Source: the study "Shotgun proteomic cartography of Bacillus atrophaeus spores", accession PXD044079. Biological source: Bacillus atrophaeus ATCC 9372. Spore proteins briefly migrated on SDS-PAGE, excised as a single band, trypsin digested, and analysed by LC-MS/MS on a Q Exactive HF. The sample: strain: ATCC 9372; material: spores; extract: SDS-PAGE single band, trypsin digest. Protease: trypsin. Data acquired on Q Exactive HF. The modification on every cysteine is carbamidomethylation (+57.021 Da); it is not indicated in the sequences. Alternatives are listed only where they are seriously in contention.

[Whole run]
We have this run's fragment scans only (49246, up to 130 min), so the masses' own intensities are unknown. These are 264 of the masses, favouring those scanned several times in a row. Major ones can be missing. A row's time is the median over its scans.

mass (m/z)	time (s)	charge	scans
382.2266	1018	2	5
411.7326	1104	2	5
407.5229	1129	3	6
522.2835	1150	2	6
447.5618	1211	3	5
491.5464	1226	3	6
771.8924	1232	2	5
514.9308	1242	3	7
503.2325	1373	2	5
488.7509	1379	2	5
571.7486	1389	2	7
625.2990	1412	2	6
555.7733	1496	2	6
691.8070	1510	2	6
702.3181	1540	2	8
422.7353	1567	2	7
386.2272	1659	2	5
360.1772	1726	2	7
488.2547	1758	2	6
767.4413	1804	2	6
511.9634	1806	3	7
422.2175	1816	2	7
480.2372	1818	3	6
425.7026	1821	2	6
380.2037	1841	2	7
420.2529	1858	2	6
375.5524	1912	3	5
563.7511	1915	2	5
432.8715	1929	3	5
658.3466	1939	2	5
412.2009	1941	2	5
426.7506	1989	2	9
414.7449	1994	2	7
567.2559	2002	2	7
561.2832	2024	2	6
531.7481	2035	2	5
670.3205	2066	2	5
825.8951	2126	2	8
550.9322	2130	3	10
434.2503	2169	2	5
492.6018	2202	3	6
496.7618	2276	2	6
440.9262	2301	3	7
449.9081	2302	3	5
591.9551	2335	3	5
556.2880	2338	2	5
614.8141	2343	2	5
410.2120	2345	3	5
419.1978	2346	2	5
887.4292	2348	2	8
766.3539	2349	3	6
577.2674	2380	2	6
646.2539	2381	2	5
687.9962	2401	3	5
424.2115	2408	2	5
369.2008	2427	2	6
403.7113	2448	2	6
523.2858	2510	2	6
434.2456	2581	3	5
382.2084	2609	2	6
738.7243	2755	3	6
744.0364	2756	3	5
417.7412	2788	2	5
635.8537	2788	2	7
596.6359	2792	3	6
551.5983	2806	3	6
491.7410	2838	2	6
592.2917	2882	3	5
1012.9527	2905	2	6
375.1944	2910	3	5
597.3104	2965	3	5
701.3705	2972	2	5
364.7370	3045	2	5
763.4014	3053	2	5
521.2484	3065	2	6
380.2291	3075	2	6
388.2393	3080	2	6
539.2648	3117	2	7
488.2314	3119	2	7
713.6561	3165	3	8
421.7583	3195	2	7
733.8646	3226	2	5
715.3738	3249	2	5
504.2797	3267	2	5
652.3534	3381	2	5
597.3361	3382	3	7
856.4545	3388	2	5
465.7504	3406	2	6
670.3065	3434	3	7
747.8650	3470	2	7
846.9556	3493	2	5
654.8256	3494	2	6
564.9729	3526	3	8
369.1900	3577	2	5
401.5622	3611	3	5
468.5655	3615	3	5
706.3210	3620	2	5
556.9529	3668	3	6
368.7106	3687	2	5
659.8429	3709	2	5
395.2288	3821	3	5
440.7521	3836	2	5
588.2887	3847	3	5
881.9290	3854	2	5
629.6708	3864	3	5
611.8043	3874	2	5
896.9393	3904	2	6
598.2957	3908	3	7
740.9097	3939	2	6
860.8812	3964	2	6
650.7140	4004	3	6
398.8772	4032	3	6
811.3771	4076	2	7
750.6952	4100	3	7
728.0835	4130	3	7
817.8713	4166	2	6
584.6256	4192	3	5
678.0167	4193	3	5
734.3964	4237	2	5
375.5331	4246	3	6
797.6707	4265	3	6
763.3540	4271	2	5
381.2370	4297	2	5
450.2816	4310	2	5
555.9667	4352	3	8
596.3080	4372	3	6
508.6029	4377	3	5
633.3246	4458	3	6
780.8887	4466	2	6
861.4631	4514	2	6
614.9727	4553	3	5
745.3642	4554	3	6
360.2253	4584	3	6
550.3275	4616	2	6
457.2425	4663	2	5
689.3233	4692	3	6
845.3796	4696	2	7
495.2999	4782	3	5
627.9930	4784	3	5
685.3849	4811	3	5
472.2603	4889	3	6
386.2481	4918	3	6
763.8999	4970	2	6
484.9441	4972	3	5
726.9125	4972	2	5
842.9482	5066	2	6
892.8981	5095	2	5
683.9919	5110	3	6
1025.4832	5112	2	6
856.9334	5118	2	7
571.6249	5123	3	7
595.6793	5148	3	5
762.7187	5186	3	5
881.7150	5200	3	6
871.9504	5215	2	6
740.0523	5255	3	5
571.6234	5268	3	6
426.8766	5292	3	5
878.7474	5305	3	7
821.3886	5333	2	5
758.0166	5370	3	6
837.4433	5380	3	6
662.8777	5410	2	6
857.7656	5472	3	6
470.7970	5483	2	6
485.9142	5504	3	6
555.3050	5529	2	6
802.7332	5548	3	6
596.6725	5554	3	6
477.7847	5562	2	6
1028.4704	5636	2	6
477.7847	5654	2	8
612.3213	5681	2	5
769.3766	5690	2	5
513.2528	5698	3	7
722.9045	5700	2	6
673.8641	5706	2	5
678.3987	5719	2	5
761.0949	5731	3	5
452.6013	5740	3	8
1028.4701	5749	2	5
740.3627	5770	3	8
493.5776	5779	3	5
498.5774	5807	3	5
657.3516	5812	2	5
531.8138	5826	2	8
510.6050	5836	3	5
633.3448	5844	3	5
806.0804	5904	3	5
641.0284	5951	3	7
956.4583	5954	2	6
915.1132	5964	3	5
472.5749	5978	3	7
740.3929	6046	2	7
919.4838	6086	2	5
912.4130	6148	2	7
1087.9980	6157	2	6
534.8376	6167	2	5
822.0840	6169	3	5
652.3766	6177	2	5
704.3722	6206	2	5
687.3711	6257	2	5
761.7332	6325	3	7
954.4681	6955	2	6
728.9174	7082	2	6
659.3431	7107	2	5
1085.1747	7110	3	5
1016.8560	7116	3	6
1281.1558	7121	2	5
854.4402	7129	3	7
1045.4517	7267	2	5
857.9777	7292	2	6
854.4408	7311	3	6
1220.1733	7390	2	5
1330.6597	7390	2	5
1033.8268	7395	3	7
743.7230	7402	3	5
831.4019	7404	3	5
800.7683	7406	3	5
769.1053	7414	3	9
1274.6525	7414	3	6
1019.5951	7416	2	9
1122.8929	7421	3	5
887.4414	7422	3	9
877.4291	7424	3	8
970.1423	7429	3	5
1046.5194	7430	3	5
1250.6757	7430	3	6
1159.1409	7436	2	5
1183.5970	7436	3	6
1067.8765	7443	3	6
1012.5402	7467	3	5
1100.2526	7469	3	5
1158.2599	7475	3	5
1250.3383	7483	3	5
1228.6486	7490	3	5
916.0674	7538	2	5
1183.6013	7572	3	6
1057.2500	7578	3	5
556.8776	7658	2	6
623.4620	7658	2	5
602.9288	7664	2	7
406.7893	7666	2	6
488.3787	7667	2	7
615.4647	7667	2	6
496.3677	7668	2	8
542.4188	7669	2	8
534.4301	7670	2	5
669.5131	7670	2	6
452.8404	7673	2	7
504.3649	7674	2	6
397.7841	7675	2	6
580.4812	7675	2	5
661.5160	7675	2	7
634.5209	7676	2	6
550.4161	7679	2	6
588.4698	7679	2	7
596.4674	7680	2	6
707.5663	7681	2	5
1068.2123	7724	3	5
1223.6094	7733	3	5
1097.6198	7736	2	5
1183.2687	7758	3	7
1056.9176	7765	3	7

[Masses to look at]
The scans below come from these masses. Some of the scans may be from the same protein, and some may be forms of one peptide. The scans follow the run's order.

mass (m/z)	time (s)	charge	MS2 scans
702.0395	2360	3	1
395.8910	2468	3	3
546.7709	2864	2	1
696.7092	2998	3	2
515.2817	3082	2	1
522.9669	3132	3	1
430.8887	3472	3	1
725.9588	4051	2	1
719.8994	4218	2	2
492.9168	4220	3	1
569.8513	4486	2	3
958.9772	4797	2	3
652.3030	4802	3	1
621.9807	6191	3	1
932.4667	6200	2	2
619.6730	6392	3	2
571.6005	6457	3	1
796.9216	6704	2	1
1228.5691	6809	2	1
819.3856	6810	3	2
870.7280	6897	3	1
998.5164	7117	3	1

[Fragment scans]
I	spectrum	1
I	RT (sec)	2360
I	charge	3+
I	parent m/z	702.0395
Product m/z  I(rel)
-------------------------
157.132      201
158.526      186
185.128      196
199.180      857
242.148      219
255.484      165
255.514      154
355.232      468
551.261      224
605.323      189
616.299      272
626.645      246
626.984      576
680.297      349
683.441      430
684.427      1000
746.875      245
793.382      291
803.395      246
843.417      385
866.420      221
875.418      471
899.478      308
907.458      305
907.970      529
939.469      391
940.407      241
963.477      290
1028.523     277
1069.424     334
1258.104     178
Fragment ions: 199.180: a2; 551.261: y4; 616.299: y5-CH4SO; 626.645: y16+++; 680.297: y5; 746.875: y13++; 793.382: y6; 843.417: y15-CH4SO++; 866.420: y15-H2O++; 875.418: y15++; 939.469: y16++; 963.477: y8
Putative peptide: LIKEQGSQKEGLLEM[+15.9949]QTR
Certainty: fairly confident, 90%
Protein: Methylisocitrate lyase (BATR1942_10365, A0ABM5LYM6)

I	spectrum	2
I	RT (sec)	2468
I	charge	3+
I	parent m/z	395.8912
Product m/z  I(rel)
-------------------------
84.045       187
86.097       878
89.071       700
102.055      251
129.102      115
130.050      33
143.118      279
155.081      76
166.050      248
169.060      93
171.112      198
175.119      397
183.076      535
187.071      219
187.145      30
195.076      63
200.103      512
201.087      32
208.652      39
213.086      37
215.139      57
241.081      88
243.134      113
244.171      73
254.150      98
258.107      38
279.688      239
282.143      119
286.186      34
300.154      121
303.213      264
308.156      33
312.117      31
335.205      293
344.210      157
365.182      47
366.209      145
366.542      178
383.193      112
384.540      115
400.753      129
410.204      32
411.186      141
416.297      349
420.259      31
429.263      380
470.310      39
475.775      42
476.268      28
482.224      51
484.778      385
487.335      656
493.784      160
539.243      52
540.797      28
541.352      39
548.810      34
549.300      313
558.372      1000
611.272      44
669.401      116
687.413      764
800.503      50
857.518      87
Fragment ions: 84.045: imm. E-H2O; 86.097: imm. L/I; 102.055: imm. E; 143.118: internal-GL-CO; 169.060: internal-EG-H2O; 171.112: internal-GL; 175.119: y1; 183.076: b2-NH3; 187.071: internal-EG; 200.103: b2; 201.087: internal-EA; 208.652: y3++; 215.139: internal-LE-CO; 243.134: internal-LE; 244.171: y4++; 258.107: internal-QE; 279.688: y5++; 282.143: internal-EGL-H2O; 286.186: y2-NH3; 300.154: internal-EGL; 303.213: y2; 312.117: b3-NH3; 335.205: y6-H2O++; 344.210: y6++; 400.753: y7++; 416.297: y3; 420.259: y8-H2O++; 429.263: y8++; 470.310: y4-NH3; 482.224: b5-NH3; 484.778: y9-H2O++; 487.335: y4; 493.784: y9++; 548.810: y10-H2O++; 549.300: y10-NH3++; 558.372: y5; 611.272: b6-NH3; 669.401: y6-H2O; 687.413: y6; 800.503: y7; 857.518: y8
Putative peptide: AQEGLEAAIKR
Certainty: confident, 99%
Protein: Methylisocitrate lyase (BATR1942_10365, A0ABM5LYM6)

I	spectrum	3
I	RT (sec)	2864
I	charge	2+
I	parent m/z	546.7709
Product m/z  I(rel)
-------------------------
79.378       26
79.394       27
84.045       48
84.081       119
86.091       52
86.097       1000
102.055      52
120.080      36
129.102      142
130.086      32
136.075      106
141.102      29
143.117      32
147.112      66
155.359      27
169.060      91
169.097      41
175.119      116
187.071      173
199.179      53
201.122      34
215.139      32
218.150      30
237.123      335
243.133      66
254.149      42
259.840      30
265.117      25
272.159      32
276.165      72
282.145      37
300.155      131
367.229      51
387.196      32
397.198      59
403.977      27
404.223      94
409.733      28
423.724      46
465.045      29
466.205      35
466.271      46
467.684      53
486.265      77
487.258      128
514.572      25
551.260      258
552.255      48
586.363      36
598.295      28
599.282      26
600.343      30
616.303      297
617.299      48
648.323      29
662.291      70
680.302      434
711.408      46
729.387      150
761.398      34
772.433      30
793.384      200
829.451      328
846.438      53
Compared with scan 1, the neutral mass is about 1011.57 Da lighter. Shared peaks include scan 1's y4, y5 and y6.
Fragment ions: 84.045: imm. E-H2O; 86.097: imm. L/I; 102.055: a1; 169.060: b2-H2O; 175.119: y1; 187.071: b2; 215.139: internal-LE-CO; 243.133: internal-LE; 272.159: a3; 276.165: y2; 282.145: b3-H2O; 300.155: b3; 387.196: y3-NH3; 397.198: y6++; 404.223: y3; 487.258: y4-CH4SO; 551.260: y4; 616.303: y5-CH4SO; 662.291: y5-H2O; 680.302: y5; 729.387: y6-CH4SO; 793.384: y6
Putative peptide: EGLLEM[+15.9949]QTR
Certainty: confident, 99%
Protein: Methylisocitrate lyase (BATR1942_10365, A0ABM5LYM6)

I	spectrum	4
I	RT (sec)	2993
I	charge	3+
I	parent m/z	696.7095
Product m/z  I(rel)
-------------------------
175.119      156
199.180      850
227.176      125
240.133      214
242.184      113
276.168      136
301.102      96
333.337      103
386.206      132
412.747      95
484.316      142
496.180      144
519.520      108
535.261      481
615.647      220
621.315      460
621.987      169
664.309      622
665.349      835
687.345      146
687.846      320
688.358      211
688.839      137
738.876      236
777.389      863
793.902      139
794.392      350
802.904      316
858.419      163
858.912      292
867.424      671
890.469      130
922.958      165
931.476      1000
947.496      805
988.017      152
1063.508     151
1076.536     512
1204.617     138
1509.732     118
Against scan 1, the neutral mass is about 15.99 Da lighter. Shifted by that mass, divided by the ion's charge: that scan's y4 to 535.261, y5 to 664.309, y6 to 777.389, y8 to 947.496, y13++ to 738.876.
Fragment ions: 175.119: y1; 199.180: a2; 227.176: b2; 242.184: internal-IK; 276.168: y2; 386.206: internal-KEQ; 484.316: b4; 535.261: y4; 621.315: y16+++; 664.309: y5; 738.876: y13++; 777.389: y6; 793.902: y14-H2O++; 794.392: y14-NH3++; 802.904: y14++; 858.419: y15-H2O++; 858.912: y15-NH3++; 867.424: y15++; 890.469: y7; 922.958: y16-NH3++; 931.476: y16++; 947.496: y8; 988.017: y17++; 1076.536: y9; 1204.617: y10
Putative peptide: LIKEQGSQKEGLLEMQTR
Certainty: confident, 99%
Protein: Methylisocitrate lyase (BATR1942_10365, A0ABM5LYM6)

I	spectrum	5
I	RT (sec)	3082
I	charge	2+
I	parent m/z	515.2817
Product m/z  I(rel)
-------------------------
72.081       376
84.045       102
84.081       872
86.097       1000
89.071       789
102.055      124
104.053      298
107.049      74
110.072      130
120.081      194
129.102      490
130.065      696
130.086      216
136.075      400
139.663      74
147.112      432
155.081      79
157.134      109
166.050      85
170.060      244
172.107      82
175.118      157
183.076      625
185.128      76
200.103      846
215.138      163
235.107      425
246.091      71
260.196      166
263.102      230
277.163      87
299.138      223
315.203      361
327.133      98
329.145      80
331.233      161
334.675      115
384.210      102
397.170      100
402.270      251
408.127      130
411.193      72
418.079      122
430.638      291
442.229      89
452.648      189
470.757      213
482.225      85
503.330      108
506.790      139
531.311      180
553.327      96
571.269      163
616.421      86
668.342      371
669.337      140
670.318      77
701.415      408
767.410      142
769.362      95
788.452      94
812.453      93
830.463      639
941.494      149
Compared with scan 2, the neutral mass is about 156.10 Da lighter. The peaks in common include scan 2's b2. Moved by the same mass: that scan's y2 to 147.112 (y1 here), y3 to 260.196 (y2 here), y4 to 331.233 (y3 here), y5 to 402.270 (y4 here), y6 to 531.311 (y5 here).
Fragment ions: 84.045: imm. E-H2O; 84.081: imm. K-NH3; 86.097: imm. L/I; 102.055: imm. E; 129.102: y1-H2O; 130.086: y1-NH3; 147.112: y1; 172.107: a2; 183.076: b2-NH3; 200.103: b2; 260.196: y2; 329.145: b3; 331.233: y3; 402.270: y4; 470.757: y9-H2O++; 482.225: b5-NH3; 531.311: y5; 701.415: y7; 812.453: y8-H2O; 830.463: y8; 941.494: y9-NH3
Putative peptide: AQEGLEAAIK
Certainty: confident, 99%
Protein: Methylisocitrate lyase (BATR1942_10365, A0ABM5LYM6)

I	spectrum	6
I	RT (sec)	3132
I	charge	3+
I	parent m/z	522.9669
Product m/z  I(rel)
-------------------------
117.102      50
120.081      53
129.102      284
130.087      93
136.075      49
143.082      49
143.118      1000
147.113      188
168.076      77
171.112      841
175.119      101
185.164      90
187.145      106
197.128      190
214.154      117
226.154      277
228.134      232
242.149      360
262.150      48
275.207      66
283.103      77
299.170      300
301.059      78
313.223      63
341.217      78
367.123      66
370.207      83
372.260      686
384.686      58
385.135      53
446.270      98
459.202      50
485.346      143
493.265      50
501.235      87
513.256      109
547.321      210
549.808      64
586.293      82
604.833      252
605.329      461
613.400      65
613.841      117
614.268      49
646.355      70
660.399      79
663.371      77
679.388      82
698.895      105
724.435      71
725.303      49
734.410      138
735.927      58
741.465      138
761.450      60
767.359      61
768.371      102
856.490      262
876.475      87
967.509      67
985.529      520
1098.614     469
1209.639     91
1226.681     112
Fragment ions: 129.102: y1-H2O; 130.087: y1-NH3; 143.082: internal-AA; 143.118: a2; 147.113: y1; 171.112: b2; 214.154: a3; 226.154: internal-PK; 228.134: internal-VQ; 242.149: b3; 275.207: y2; 299.170: internal-AVQ; 313.223: a4; 341.217: b4; 370.207: internal-QQL; 372.260: y3; 485.346: y4; 493.265: y8++; 549.808: y9++; 604.833: y10-H2O++; 605.329: y10-NH3++; 613.400: y5; 613.841: y10++; 663.371: y11++; 698.895: y12++; 724.435: y6-NH3; 734.410: y13++; 741.465: y6; 856.490: y7; 967.509: y8-H2O; 985.529: y8; 1098.614: y9; 1209.639: y10-NH3; 1226.681: y10
Putative peptide: VAAVQIEDQQLPKK
Certainty: confident, 99%
Protein: Methylisocitrate lyase (BATR1942_10365, A0ABM5LYM6)

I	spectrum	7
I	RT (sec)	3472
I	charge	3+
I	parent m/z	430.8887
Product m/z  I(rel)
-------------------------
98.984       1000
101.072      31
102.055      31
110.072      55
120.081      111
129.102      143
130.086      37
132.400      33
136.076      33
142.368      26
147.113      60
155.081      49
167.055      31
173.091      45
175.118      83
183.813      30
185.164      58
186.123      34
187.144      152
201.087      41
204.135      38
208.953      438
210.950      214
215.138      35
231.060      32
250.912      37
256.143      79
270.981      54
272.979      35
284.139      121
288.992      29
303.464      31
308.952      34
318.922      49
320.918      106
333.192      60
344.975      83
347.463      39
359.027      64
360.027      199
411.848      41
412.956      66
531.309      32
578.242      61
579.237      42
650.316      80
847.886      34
Fragment ions: -
Putative peptide: unassigned

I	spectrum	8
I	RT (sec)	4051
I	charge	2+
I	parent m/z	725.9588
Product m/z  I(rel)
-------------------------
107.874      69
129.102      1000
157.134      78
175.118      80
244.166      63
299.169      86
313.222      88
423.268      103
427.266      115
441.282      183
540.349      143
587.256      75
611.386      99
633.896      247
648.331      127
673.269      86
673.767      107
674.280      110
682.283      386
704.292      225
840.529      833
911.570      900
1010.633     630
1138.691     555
Fragment ions: 157.134: a2; 175.118: y1; 299.169: internal-QVA; 313.222: b3; 423.268: b4-H2O; 427.266: y4-NH3; 441.282: b4; 540.349: b5; 611.386: b6; 633.896: y12++; 840.529: y8; 911.570: y9; 1010.633: y10; 1138.691: y11
Putative peptide: AIKQVAPSLVVVAR
Certainty: fairly confident, 90%
Protein: Methylisocitrate lyase (BATR1942_10365, A0ABM5LYM6)

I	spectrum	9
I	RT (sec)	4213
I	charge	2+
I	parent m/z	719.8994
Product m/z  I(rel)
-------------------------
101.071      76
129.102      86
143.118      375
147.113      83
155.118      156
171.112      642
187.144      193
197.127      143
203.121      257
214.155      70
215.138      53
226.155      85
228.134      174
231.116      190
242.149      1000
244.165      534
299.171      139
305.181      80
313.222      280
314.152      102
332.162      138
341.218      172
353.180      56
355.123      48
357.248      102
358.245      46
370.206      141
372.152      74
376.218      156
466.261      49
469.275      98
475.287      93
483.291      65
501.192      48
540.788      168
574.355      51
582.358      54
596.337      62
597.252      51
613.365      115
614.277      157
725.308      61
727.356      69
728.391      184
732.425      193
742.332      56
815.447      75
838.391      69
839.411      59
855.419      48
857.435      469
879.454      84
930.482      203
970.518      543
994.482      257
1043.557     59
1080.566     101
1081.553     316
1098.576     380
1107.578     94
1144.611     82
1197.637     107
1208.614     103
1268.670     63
Compared with scan 6, this peptide measures about 128.09 Da lighter. Shared peaks include scan 6's b2, b3, b4 and y1. Moved by the same mass: that scan's y3 to 244.165 (y2 here), y4 to 357.248 (y3 here), y6 to 613.365 (y5 here), y7 to 728.391 (y6 here), y8 to 857.435 (y7 here).
Fragment ions: 101.071: imm. Q; 129.102: y1-H2O; 143.118: a2; 147.113: y1; 171.112: b2; 214.155: a3; 226.155: y2-H2O; 228.134: internal-VQ; 242.149: b3; 244.165: y2; 299.171: internal-AVQ; 313.222: a4; 341.218: b4; 357.248: y3; 370.206: internal-QQL; 372.152: internal-DQQ; 469.275: b5; 501.192: internal-EDQQ; 540.788: y9-H2O++; 582.358: b6; 596.337: y5-NH3; 613.365: y5; 728.391: y6; 857.435: y7; 970.518: y8; 1080.566: y9-H2O; 1081.553: y9-NH3; 1098.576: y9; 1197.637: y10; 1268.670: y11
Putative peptide: VAAVQIEDQQLPK
Certainty: confident, 99%
Protein: Methylisocitrate lyase (BATR1942_10365, A0ABM5LYM6)
Probable co-eluting peptide: VMTLDM[+15.9949]GTVVAGTK (2+, m/z 719.87): 231.116: b2; 305.181: y3; 332.162: b3; 376.218: y4; 475.287: y5; 574.355: y6; 732.425: y8; 879.454: y9; 994.482: y10; 1208.614: y12

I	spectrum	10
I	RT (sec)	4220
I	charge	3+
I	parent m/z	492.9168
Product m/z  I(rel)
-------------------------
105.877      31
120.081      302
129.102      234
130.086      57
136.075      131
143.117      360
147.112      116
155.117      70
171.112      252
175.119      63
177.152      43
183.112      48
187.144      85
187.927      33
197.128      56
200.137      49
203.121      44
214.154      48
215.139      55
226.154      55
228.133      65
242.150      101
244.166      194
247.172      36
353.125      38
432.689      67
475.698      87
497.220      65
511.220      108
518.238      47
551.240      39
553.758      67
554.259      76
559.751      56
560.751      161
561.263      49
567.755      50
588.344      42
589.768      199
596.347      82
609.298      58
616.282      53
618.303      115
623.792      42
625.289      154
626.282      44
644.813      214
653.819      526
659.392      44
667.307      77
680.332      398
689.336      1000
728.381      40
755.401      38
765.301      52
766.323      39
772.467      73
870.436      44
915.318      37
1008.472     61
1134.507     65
Compared with scan 9, this peptide measures about 37.94 Da heavier. Shared peaks include that scan's b2, b3, y1 and y2. Shifted by that mass: that scan's y8 to 1008.472.
Fragment ions: 129.102: y1-H2O; 130.086: y1-NH3; 143.117: a2; 147.112: y1; 171.112: b2; 200.137: internal-VQ-CO; 214.154: a3; 226.154: y2-H2O; 228.133: internal-VQ; 242.150: b3; 244.166: y2; 596.347: y5-NH3; 609.298: y10-H2O++; 618.303: y10++; 644.813: y11-H2O++; 653.819: y11++; 680.332: y12-H2O++; 689.336: y12++; 1008.472: y8
Putative peptide: VAAVQIEDQQLPK and a calcium ion in place of two protons (+37.947 Da), position not fixed by the fragments
Certainty: fairly confident, 90%
Protein: Methylisocitrate lyase (BATR1942_10365, A0ABM5LYM6)

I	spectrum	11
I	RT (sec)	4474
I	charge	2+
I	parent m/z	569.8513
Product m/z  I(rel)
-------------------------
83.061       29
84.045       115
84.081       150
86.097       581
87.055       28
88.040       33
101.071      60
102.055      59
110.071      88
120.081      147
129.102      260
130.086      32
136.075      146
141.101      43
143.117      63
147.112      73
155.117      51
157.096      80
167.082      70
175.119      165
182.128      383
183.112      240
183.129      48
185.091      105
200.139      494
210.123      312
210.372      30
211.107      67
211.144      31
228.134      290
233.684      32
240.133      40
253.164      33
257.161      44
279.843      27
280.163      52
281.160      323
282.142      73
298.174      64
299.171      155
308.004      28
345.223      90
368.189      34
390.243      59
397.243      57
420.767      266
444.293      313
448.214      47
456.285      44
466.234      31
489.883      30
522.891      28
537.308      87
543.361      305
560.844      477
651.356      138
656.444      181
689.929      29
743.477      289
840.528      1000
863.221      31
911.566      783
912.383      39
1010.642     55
Relative to scan 8, this peptide measures about 312.21 Da lighter. The peaks in common include that scan's y1, y8, y9 and y10. Shifted by that mass: scan 8's b5 to 228.134 (b2 here), b6 to 299.171 (b3 here).
Fragment ions: 84.045: imm. Q-NH3; 86.097: imm. L/I; 101.071: a1; 157.096: internal-PS-CO; 167.082: internal-PS-H2O; 175.119: y1; 185.091: internal-PS; 200.139: a2; 210.123: b2-H2O; 211.107: b2-NH3; 228.134: b2; 280.163: internal-PSL-H2O; 281.160: b3-H2O; 282.142: b3-NH3; 298.174: internal-PSL; 299.171: b3; 345.223: y3; 397.243: internal-PSLV; 420.767: y8++; 444.293: y4; 456.285: y9++; 466.234: b5-NH3; 543.361: y5; 560.844: p-H2O++; 656.444: y6; 743.477: y7; 840.528: y8; 911.566: y9; 1010.642: y10
Putative peptide: QVAPSLVVVAR
Certainty: confident, 99%
Protein: Methylisocitrate lyase (BATR1942_10365, A0ABM5LYM6)

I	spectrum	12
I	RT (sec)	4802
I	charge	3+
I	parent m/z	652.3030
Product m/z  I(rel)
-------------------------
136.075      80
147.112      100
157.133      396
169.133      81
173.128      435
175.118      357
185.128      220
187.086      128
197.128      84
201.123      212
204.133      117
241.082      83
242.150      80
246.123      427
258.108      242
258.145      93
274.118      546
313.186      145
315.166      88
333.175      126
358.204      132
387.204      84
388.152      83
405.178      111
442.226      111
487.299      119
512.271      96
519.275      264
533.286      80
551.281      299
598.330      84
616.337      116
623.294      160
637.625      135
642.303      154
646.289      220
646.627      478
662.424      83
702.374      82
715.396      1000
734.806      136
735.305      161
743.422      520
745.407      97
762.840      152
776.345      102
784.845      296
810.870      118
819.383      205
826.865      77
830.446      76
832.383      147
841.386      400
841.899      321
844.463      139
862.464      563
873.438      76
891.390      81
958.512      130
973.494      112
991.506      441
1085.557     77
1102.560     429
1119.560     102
Fragment ions: 175.118: y1; 246.123: a2; 274.118: b2; 313.186: internal-LAQ; 387.204: b3; 442.226: internal-ELAQ; 487.299: y4; 598.330: y5-H2O; 616.337: y5; 646.289: p-H2O+++; 646.627: p-NH3+++; 735.305: y12++; 776.345: y13-NH3++; 784.845: y13++; 832.383: y14-H2O++; 841.386: y14++
Putative peptide: SWIVNQQSTQEELAQR and a calcium ion in place of two protons (+37.947 Da), position not fixed by the fragments
Certainty: tentative, 40%
Protein: Methylisocitrate lyase (BATR1942_10365, A0ABM5LYM6), if the peptide is right

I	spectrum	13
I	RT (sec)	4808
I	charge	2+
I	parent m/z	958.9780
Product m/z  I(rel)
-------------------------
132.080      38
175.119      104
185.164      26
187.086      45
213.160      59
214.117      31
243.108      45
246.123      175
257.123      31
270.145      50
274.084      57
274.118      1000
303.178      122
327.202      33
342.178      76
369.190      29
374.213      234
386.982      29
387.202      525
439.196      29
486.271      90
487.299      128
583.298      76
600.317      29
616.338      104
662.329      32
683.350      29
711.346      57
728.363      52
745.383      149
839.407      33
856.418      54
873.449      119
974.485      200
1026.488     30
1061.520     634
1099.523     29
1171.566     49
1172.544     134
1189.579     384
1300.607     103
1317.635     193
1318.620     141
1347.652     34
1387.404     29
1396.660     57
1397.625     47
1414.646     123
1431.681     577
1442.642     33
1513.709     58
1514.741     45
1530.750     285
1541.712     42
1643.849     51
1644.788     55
Fragment ions: 175.119: y1; 185.164: internal-IV-CO; 213.160: internal-IV; 214.117: internal-VN; 243.108: internal-NQ; 246.123: a2; 257.123: internal-QQ; 274.118: b2; 303.178: y2; 327.202: internal-IVN; 342.178: internal-VNQ; 369.190: b3-H2O; 374.213: y3; 387.202: b3; 486.271: b4; 487.299: y4; 600.317: b5; 616.338: y5; 711.346: b6-NH3; 728.363: b6; 745.383: y6; 839.407: b7-NH3; 856.418: b7; 873.449: y7; 974.485: y8; 1026.488: b9-H2O; 1061.520: y9; 1171.566: y10-H2O; 1172.544: y10-NH3; 1189.579: y10; 1300.607: y11-NH3; 1317.635: y11; 1414.646: y12-NH3; 1431.681: y12; 1513.709: y13-NH3; 1530.750: y13; 1643.849: y14
Putative peptide: SWIVNQQSTQEELAQR
Certainty: confident, 99%
Protein: Methylisocitrate lyase (BATR1942_10365, A0ABM5LYM6)

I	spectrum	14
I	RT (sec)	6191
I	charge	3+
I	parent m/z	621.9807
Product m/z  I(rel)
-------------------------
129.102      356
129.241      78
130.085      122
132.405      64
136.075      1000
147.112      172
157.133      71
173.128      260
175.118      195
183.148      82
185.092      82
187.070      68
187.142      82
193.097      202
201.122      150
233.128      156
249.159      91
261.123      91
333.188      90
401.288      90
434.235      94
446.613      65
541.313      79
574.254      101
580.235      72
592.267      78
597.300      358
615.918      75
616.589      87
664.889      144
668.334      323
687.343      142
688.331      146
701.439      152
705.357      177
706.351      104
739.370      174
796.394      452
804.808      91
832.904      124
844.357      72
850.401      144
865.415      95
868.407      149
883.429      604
Fragment ions: 136.075: imm. Y; 173.128: internal-LS-CO; 175.118: y1; 201.122: internal-LS; 333.188: y3; 434.235: y4; 574.254: b6-H2O; 592.267: b6; 597.300: y5; 668.334: y6; 687.343: b7-H2O; 688.331: b7-NH3; 705.357: b7; 739.370: y7; 796.394: y8; 850.401: b8-H2O; 865.415: y9-H2O; 868.407: b8; 883.429: y9
Putative peptide: QTGFSAIYLSGAAYTASR
Certainty: confident, 99%
Protein: Methylisocitrate lyase (BATR1942_10365, A0ABM5LYM6)

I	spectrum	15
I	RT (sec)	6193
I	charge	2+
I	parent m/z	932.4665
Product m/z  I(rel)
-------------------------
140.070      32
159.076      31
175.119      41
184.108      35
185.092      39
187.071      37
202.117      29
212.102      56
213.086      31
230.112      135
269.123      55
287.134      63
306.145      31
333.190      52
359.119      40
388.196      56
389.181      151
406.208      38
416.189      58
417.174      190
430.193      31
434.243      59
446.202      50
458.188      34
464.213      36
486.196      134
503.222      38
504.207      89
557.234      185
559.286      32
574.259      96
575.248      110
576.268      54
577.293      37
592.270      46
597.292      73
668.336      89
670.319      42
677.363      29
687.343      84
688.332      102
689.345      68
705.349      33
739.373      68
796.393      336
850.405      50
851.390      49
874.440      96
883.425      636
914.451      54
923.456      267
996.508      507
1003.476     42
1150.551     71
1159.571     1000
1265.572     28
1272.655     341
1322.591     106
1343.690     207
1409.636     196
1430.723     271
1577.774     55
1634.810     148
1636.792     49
The same neutral mass as scan 14, at another charge and at about the same time. The peaks in common include that scan's b7, y1, y3, y5, y6, y7, y8 and y9.
Fragment ions: 159.076: internal-TG; 175.119: y1; 202.117: a2; 212.102: b2-H2O; 213.086: b2-NH3; 230.112: b2; 269.123: b3-H2O; 287.134: b3; 306.145: internal-TGF; 333.190: y3; 416.189: b4-H2O; 417.174: b4-NH3; 503.222: b5-H2O; 504.207: b5-NH3; 574.259: b6-H2O; 575.248: b6-NH3; 592.270: b6; 597.292: y5; 668.336: y6; 677.363: a7; 687.343: b7-H2O; 688.332: b7-NH3; 705.349: b7; 739.373: y7; 796.393: y8; 850.405: b8-H2O; 851.390: b8-NH3; 883.425: y9; 923.456: p-H2O++; 996.508: y10; 1159.571: y11; 1272.655: y12; 1343.690: y13; 1577.774: y15; 1634.810: y16
Putative peptide: QTGFSAIYLSGAAYTASR
Certainty: confident, 99%
Protein: Methylisocitrate lyase (BATR1942_10365, A0ABM5LYM6)

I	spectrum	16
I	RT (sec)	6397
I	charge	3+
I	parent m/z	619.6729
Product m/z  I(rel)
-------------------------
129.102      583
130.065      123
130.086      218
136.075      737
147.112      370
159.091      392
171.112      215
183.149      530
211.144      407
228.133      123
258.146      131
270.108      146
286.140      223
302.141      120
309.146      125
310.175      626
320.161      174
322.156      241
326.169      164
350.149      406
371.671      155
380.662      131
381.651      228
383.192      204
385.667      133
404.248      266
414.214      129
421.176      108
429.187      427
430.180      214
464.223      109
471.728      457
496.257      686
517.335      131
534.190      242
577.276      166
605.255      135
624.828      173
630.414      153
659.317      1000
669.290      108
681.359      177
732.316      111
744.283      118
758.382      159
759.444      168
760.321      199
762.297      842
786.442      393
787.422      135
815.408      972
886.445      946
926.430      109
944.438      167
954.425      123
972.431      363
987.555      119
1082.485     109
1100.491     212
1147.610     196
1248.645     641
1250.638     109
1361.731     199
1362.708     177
Fragment ions: 129.102: y1-H2O; 130.086: y1-NH3; 147.112: y1; 171.112: b2; 258.146: a3; 270.108: internal-GDP; 286.140: b3; 326.169: internal-DPL; 383.192: b4; 404.248: y3; 517.335: y4; 624.828: y10++; 630.414: y5; 681.359: y11++; 786.442: y13++; 987.555: y8; 1147.610: y9; 1248.645: y10; 1361.731: y11
Putative peptide: IGDPLITCDLELIKEK
Certainty: confident, 99%
Protein: Phosphotransferase system enzyme IIA component (BATR1942_08975, A0ABM5LXX6)

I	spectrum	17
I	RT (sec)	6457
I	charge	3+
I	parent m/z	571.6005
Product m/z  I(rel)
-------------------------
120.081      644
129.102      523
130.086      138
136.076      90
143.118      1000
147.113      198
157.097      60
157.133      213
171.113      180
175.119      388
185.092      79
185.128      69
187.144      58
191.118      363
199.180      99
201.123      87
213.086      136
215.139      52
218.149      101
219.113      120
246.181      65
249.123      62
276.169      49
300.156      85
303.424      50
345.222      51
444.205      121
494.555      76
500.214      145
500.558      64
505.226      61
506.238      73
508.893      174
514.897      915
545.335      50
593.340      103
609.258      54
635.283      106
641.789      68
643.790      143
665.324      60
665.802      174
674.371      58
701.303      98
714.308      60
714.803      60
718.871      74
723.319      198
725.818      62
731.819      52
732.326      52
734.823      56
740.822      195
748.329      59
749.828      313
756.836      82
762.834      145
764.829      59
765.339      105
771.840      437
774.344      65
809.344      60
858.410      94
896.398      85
Fragment ions: -
Putative peptide: unidentified

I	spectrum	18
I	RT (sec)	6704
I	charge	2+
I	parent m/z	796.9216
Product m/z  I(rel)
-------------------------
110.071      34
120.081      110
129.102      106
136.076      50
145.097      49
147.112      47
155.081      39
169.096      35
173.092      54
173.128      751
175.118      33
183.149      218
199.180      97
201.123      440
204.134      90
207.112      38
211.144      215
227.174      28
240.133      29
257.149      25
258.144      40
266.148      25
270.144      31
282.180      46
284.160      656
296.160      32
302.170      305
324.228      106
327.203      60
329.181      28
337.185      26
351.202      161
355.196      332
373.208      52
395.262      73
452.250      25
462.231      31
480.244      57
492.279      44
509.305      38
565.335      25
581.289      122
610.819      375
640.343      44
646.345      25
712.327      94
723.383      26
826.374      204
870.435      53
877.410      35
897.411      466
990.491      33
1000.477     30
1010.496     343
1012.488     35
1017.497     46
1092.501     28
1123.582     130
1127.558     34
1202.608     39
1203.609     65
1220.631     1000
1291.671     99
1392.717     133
Fragment ions: 120.081: imm. F; 129.102: y1-H2O; 145.097: internal-TA-CO; 147.112: y1; 155.081: internal-TA-H2O; 169.096: internal-AP; 173.092: internal-TA; 173.128: a2; 183.149: internal-PL-CO; 199.180: internal-LL-CO; 201.123: b2; 204.134: y2; 211.144: internal-PL; 227.174: internal-LL; 270.144: internal-TAP; 282.180: internal-APL; 284.160: b3-H2O; 302.170: b3; 324.228: internal-PLL; 351.202: y3; 355.196: b4-H2O; 373.208: b4; 395.262: internal-APLL; 452.250: b5-H2O; 462.231: y4-H2O; 480.244: y4; 509.305: internal-PLLAN; 565.335: b6-H2O; 581.289: y5; 610.819: y11++; 640.343: internal-PLLANM; 712.327: y6; 826.374: y7; 897.411: y8; 1010.496: y9; 1123.582: y10; 1203.609: y11-NH3; 1220.631: y11; 1291.671: y12; 1392.717: y13
Putative peptide: SITAPLLANMTEFGK
Certainty: confident, 99%
Protein: Methylisocitrate lyase (BATR1942_10365, A0ABM5LYM6)

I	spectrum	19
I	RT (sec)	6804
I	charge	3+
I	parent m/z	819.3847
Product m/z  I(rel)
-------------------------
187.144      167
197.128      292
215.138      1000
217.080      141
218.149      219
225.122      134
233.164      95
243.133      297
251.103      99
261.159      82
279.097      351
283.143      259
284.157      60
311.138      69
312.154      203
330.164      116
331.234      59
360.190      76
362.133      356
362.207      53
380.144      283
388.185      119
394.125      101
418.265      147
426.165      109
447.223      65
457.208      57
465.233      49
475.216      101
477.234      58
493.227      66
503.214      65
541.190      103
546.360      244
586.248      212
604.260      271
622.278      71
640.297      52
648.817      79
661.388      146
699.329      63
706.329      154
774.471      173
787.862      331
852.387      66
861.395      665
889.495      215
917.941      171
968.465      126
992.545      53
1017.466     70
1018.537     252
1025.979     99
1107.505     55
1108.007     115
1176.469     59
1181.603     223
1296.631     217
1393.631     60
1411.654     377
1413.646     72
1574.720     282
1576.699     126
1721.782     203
Fragment ions: 215.138: a2; 217.080: internal-DT; 218.149: y2; 225.122: b2-H2O; 233.164: internal-IF-CO; 243.133: b2; 251.103: internal-YD-CO; 261.159: internal-IF; 279.097: internal-YD; 283.143: internal-FY-CO; 311.138: internal-FY; 312.154: internal-DTI-H2O; 330.164: internal-DTI; 331.234: y3; 362.133: internal-YDT-H2O; 362.207: internal-TIF; 380.144: internal-YDT; 388.185: b3-H2O; 394.125: internal-YDD; 418.265: y4; 426.165: internal-FYD; 477.234: internal-DTIF; 493.227: internal-LYDT; 503.214: b4-H2O; 541.190: internal-FYDD; 546.360: y5; 604.260: b5-H2O; 640.297: y11-NH3++; 648.817: y11++; 661.388: y6; 706.329: y12++; 774.471: y7; 787.862: y13++; 852.387: y14-H2O++; 861.395: y14++; 889.495: y8; 917.941: y15++; 968.465: y16++; 1017.466: y17-NH3++; 1018.537: y9; 1025.979: y17++; 1107.505: y18++; 1108.007: y18++ isotope; 1181.603: y10; 1296.631: y11; 1393.631: y12-H2O; 1411.654: y12; 1574.720: y13; 1721.782: y14
Putative peptide: ELYDTIFYDDYEDLDKSIAK
Certainty: confident, 99%
Protein: Methylisocitrate lyase (BATR1942_10365, A0ABM5LYM6)

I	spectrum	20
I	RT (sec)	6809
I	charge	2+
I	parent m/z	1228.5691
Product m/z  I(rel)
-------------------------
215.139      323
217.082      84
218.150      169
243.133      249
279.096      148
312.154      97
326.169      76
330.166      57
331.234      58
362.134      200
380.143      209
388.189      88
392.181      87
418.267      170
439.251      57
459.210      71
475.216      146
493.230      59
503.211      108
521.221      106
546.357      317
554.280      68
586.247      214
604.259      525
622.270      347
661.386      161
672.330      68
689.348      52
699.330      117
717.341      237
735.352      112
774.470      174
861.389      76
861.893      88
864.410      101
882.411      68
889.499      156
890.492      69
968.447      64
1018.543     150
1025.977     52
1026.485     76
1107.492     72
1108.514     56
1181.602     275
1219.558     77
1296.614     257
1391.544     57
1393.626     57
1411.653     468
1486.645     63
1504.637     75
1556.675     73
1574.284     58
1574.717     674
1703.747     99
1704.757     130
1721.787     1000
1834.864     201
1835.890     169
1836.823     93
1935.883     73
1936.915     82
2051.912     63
Same neutral mass as scan 19, in a different charge state and at about the same time. Shared peaks include that scan's y11, y12, y13, y14, y14++, y16++, y17++ and y18++.
Fragment ions: 215.139: a2; 217.082: internal-DT; 218.150: y2; 243.133: b2; 279.096: internal-YD; 312.154: internal-DTI-H2O; 330.166: internal-DTI; 331.234: y3; 362.134: internal-YDT-H2O; 380.143: internal-YDT; 388.189: b3-H2O; 392.181: internal-LYD; 418.267: y4; 493.230: a4; 503.211: b4-H2O; 521.221: b4; 546.357: y5; 604.259: b5-H2O; 622.270: b5; 661.386: y6; 717.341: b6-H2O; 735.352: b6; 774.470: y7; 861.389: y14++; 861.893: y14++ isotope; 864.410: b7-H2O; 882.411: b7; 889.499: y8; 968.447: y16++; 1018.543: y9; 1025.977: y17++; 1026.485: y17++ isotope; 1107.492: y18++; 1181.602: y10; 1219.558: p-H2O++; 1296.614: y11; 1393.626: y12-H2O; 1411.653: y12; 1574.717: y13; 1703.747: y14-H2O; 1704.757: y14-NH3; 1721.787: y14; 1834.864: y15
Putative peptide: ELYDTIFYDDYEDLDKSIAK
Certainty: confident, 99%
Protein: Methylisocitrate lyase (BATR1942_10365, A0ABM5LYM6)

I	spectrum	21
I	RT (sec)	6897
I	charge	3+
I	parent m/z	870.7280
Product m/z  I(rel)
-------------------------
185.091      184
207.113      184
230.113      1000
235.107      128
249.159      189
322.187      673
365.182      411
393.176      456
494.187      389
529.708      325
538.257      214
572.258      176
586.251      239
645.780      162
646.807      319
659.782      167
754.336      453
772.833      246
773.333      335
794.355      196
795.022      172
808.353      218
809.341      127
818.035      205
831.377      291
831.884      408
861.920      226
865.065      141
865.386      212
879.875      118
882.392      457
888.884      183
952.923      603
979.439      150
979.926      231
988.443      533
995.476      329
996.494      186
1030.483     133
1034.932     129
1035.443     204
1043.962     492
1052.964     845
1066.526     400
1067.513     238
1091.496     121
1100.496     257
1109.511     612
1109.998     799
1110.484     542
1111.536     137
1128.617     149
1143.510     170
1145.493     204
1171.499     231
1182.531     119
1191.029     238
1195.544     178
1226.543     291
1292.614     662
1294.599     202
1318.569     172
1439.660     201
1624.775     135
Fragment ions: 207.113: internal-AY-CO; 230.113: b3; 235.107: internal-AY; 322.187: y2; 365.182: a4; 393.176: b4; 538.257: y4; 646.807: y11++; 754.336: y6; 794.355: y21+++; 818.035: y22+++; 865.065: p-NH3+++; 865.386: y7-NH3; 879.875: y15-H2O++; 882.392: y7; 888.884: y15++; 952.923: y17++; 979.439: y18-H2O++; 979.926: y18-NH3++; 988.443: y18++; 995.476: y8; 1043.962: y19-H2O++; 1052.964: y19++; 1066.526: y9; 1100.496: y20-H2O++; 1109.511: y20++; 1171.499: b12; 1182.531: y21-NH3++; 1191.029: y21++; 1195.544: y10; 1226.543: y22++; 1292.614: y11; 1318.569: b13; 1439.660: y12
Putative peptide: SAAYIEAGADAIFPEALQSESEFR + a calcium ion in place of two protons (+37.947 Da) (site open)
Certainty: fairly confident, 90%
Protein: Methylisocitrate lyase (BATR1942_10365, A0ABM5LYM6)

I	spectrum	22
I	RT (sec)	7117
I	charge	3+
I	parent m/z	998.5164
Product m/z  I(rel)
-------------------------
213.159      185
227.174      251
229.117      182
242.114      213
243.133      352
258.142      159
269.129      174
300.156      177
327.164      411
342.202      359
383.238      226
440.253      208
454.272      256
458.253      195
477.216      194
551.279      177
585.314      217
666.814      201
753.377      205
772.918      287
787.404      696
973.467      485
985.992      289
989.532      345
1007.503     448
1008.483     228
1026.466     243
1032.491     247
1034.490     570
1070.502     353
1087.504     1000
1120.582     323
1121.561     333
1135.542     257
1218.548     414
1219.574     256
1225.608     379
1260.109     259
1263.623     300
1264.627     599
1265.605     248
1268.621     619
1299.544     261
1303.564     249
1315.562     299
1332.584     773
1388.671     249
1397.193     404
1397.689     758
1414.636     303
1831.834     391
Fragment ions: 227.174: internal-LL; 243.133: internal-IE; 258.142: internal-SGI; 327.164: b4-H2O; 383.238: y3; 440.253: b5-H2O; 454.272: y4; 458.253: b5; 772.918: b15-H2O++; 787.404: y7; 973.467: y9; 1034.490: y19++; 1087.504: y10; 1218.548: y11; 1260.109: y23-NH3++; 1268.621: y23++; 1315.562: y12-NH3; 1332.584: y12; 1388.671: y26-NH3++; 1397.193: y26++; 1397.689: y26++ isotope; 1414.636: y13-NH3; 1831.834: y17
Putative peptide: TVSGIELLIHVGLETVNMNGEGFEAHVK
Certainty: fairly confident, 90%
Protein: Phosphotransferase system enzyme IIA component (BATR1942_08975, A0ABM5LXX6)

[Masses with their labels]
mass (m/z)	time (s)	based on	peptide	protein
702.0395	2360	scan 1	LIKEQGSQKEGLLEM[+15.9949]QTR	Methylisocitrate lyase (A0ABM5LYM6)
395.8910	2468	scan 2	AQEGLEAAIKR	Methylisocitrate lyase (A0ABM5LYM6)
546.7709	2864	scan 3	EGLLEM[+15.9949]QTR	Methylisocitrate lyase (A0ABM5LYM6)
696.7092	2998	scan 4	LIKEQGSQKEGLLEMQTR	Methylisocitrate lyase (A0ABM5LYM6)
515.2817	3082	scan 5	AQEGLEAAIK	Methylisocitrate lyase (A0ABM5LYM6)
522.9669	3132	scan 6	VAAVQIEDQQLPKK	Methylisocitrate lyase (A0ABM5LYM6)
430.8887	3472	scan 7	unlabelled	-
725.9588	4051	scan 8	AIKQVAPSLVVVAR	Methylisocitrate lyase (A0ABM5LYM6)
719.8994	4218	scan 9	VAAVQIEDQQLPK	Methylisocitrate lyase (A0ABM5LYM6)
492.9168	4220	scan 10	VAAVQIEDQQLPK, carrying a calcium ion in place of two protons (+37.947 Da) at an undetermined site	Methylisocitrate lyase (A0ABM5LYM6)
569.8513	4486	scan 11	QVAPSLVVVAR	Methylisocitrate lyase (A0ABM5LYM6)
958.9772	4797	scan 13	SWIVNQQSTQEELAQR	Methylisocitrate lyase (A0ABM5LYM6)
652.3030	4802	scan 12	SWIVNQQSTQEELAQR plus a calcium ion in place of two protons (+37.947 Da), site not determined (only a guess)	Methylisocitrate lyase (A0ABM5LYM6), if the peptide is right
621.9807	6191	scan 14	QTGFSAIYLSGAAYTASR	Methylisocitrate lyase (A0ABM5LYM6)
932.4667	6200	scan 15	QTGFSAIYLSGAAYTASR	Methylisocitrate lyase (A0ABM5LYM6)
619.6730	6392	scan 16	IGDPLITCDLELIKEK	Phosphotransferase system enzyme IIA component (A0ABM5LXX6)
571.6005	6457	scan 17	unlabelled	-
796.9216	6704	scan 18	SITAPLLANMTEFGK	Methylisocitrate lyase (A0ABM5LYM6)
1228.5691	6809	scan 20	ELYDTIFYDDYEDLDKSIAK	Methylisocitrate lyase (A0ABM5LYM6)
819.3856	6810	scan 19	ELYDTIFYDDYEDLDKSIAK	Methylisocitrate lyase (A0ABM5LYM6)
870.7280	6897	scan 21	SAAYIEAGADAIFPEALQSESEFR plus a calcium ion in place of two protons (+37.947 Da), site not determined	Methylisocitrate lyase (A0ABM5LYM6)
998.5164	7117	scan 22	TVSGIELLIHVGLETVNMNGEGFEAHVK	Phosphotransferase system enzyme IIA component (A0ABM5LXX6)

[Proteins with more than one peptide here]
- Scans 1, 2, 3, 4, 5, 6, 8, 9, 10, 11, 13, 14, 15, 18, 19, 20 and 21: 13 peptides of Methylisocitrate lyase (BATR1942_10365, A0ABM5LYM6). These scans cover residues 2-17, 44-61, 115-128, 149-162, 167-201, 206-220, 257-274 and 276-295 of its 301 residues. Scan 12 may belong here too.
- Scans 16 and 22: 2 peptides of Phosphotransferase system enzyme IIA component (BATR1942_08975, A0ABM5LXX6). These scans cover residues 79-106 and 113-128 of its 168 residues.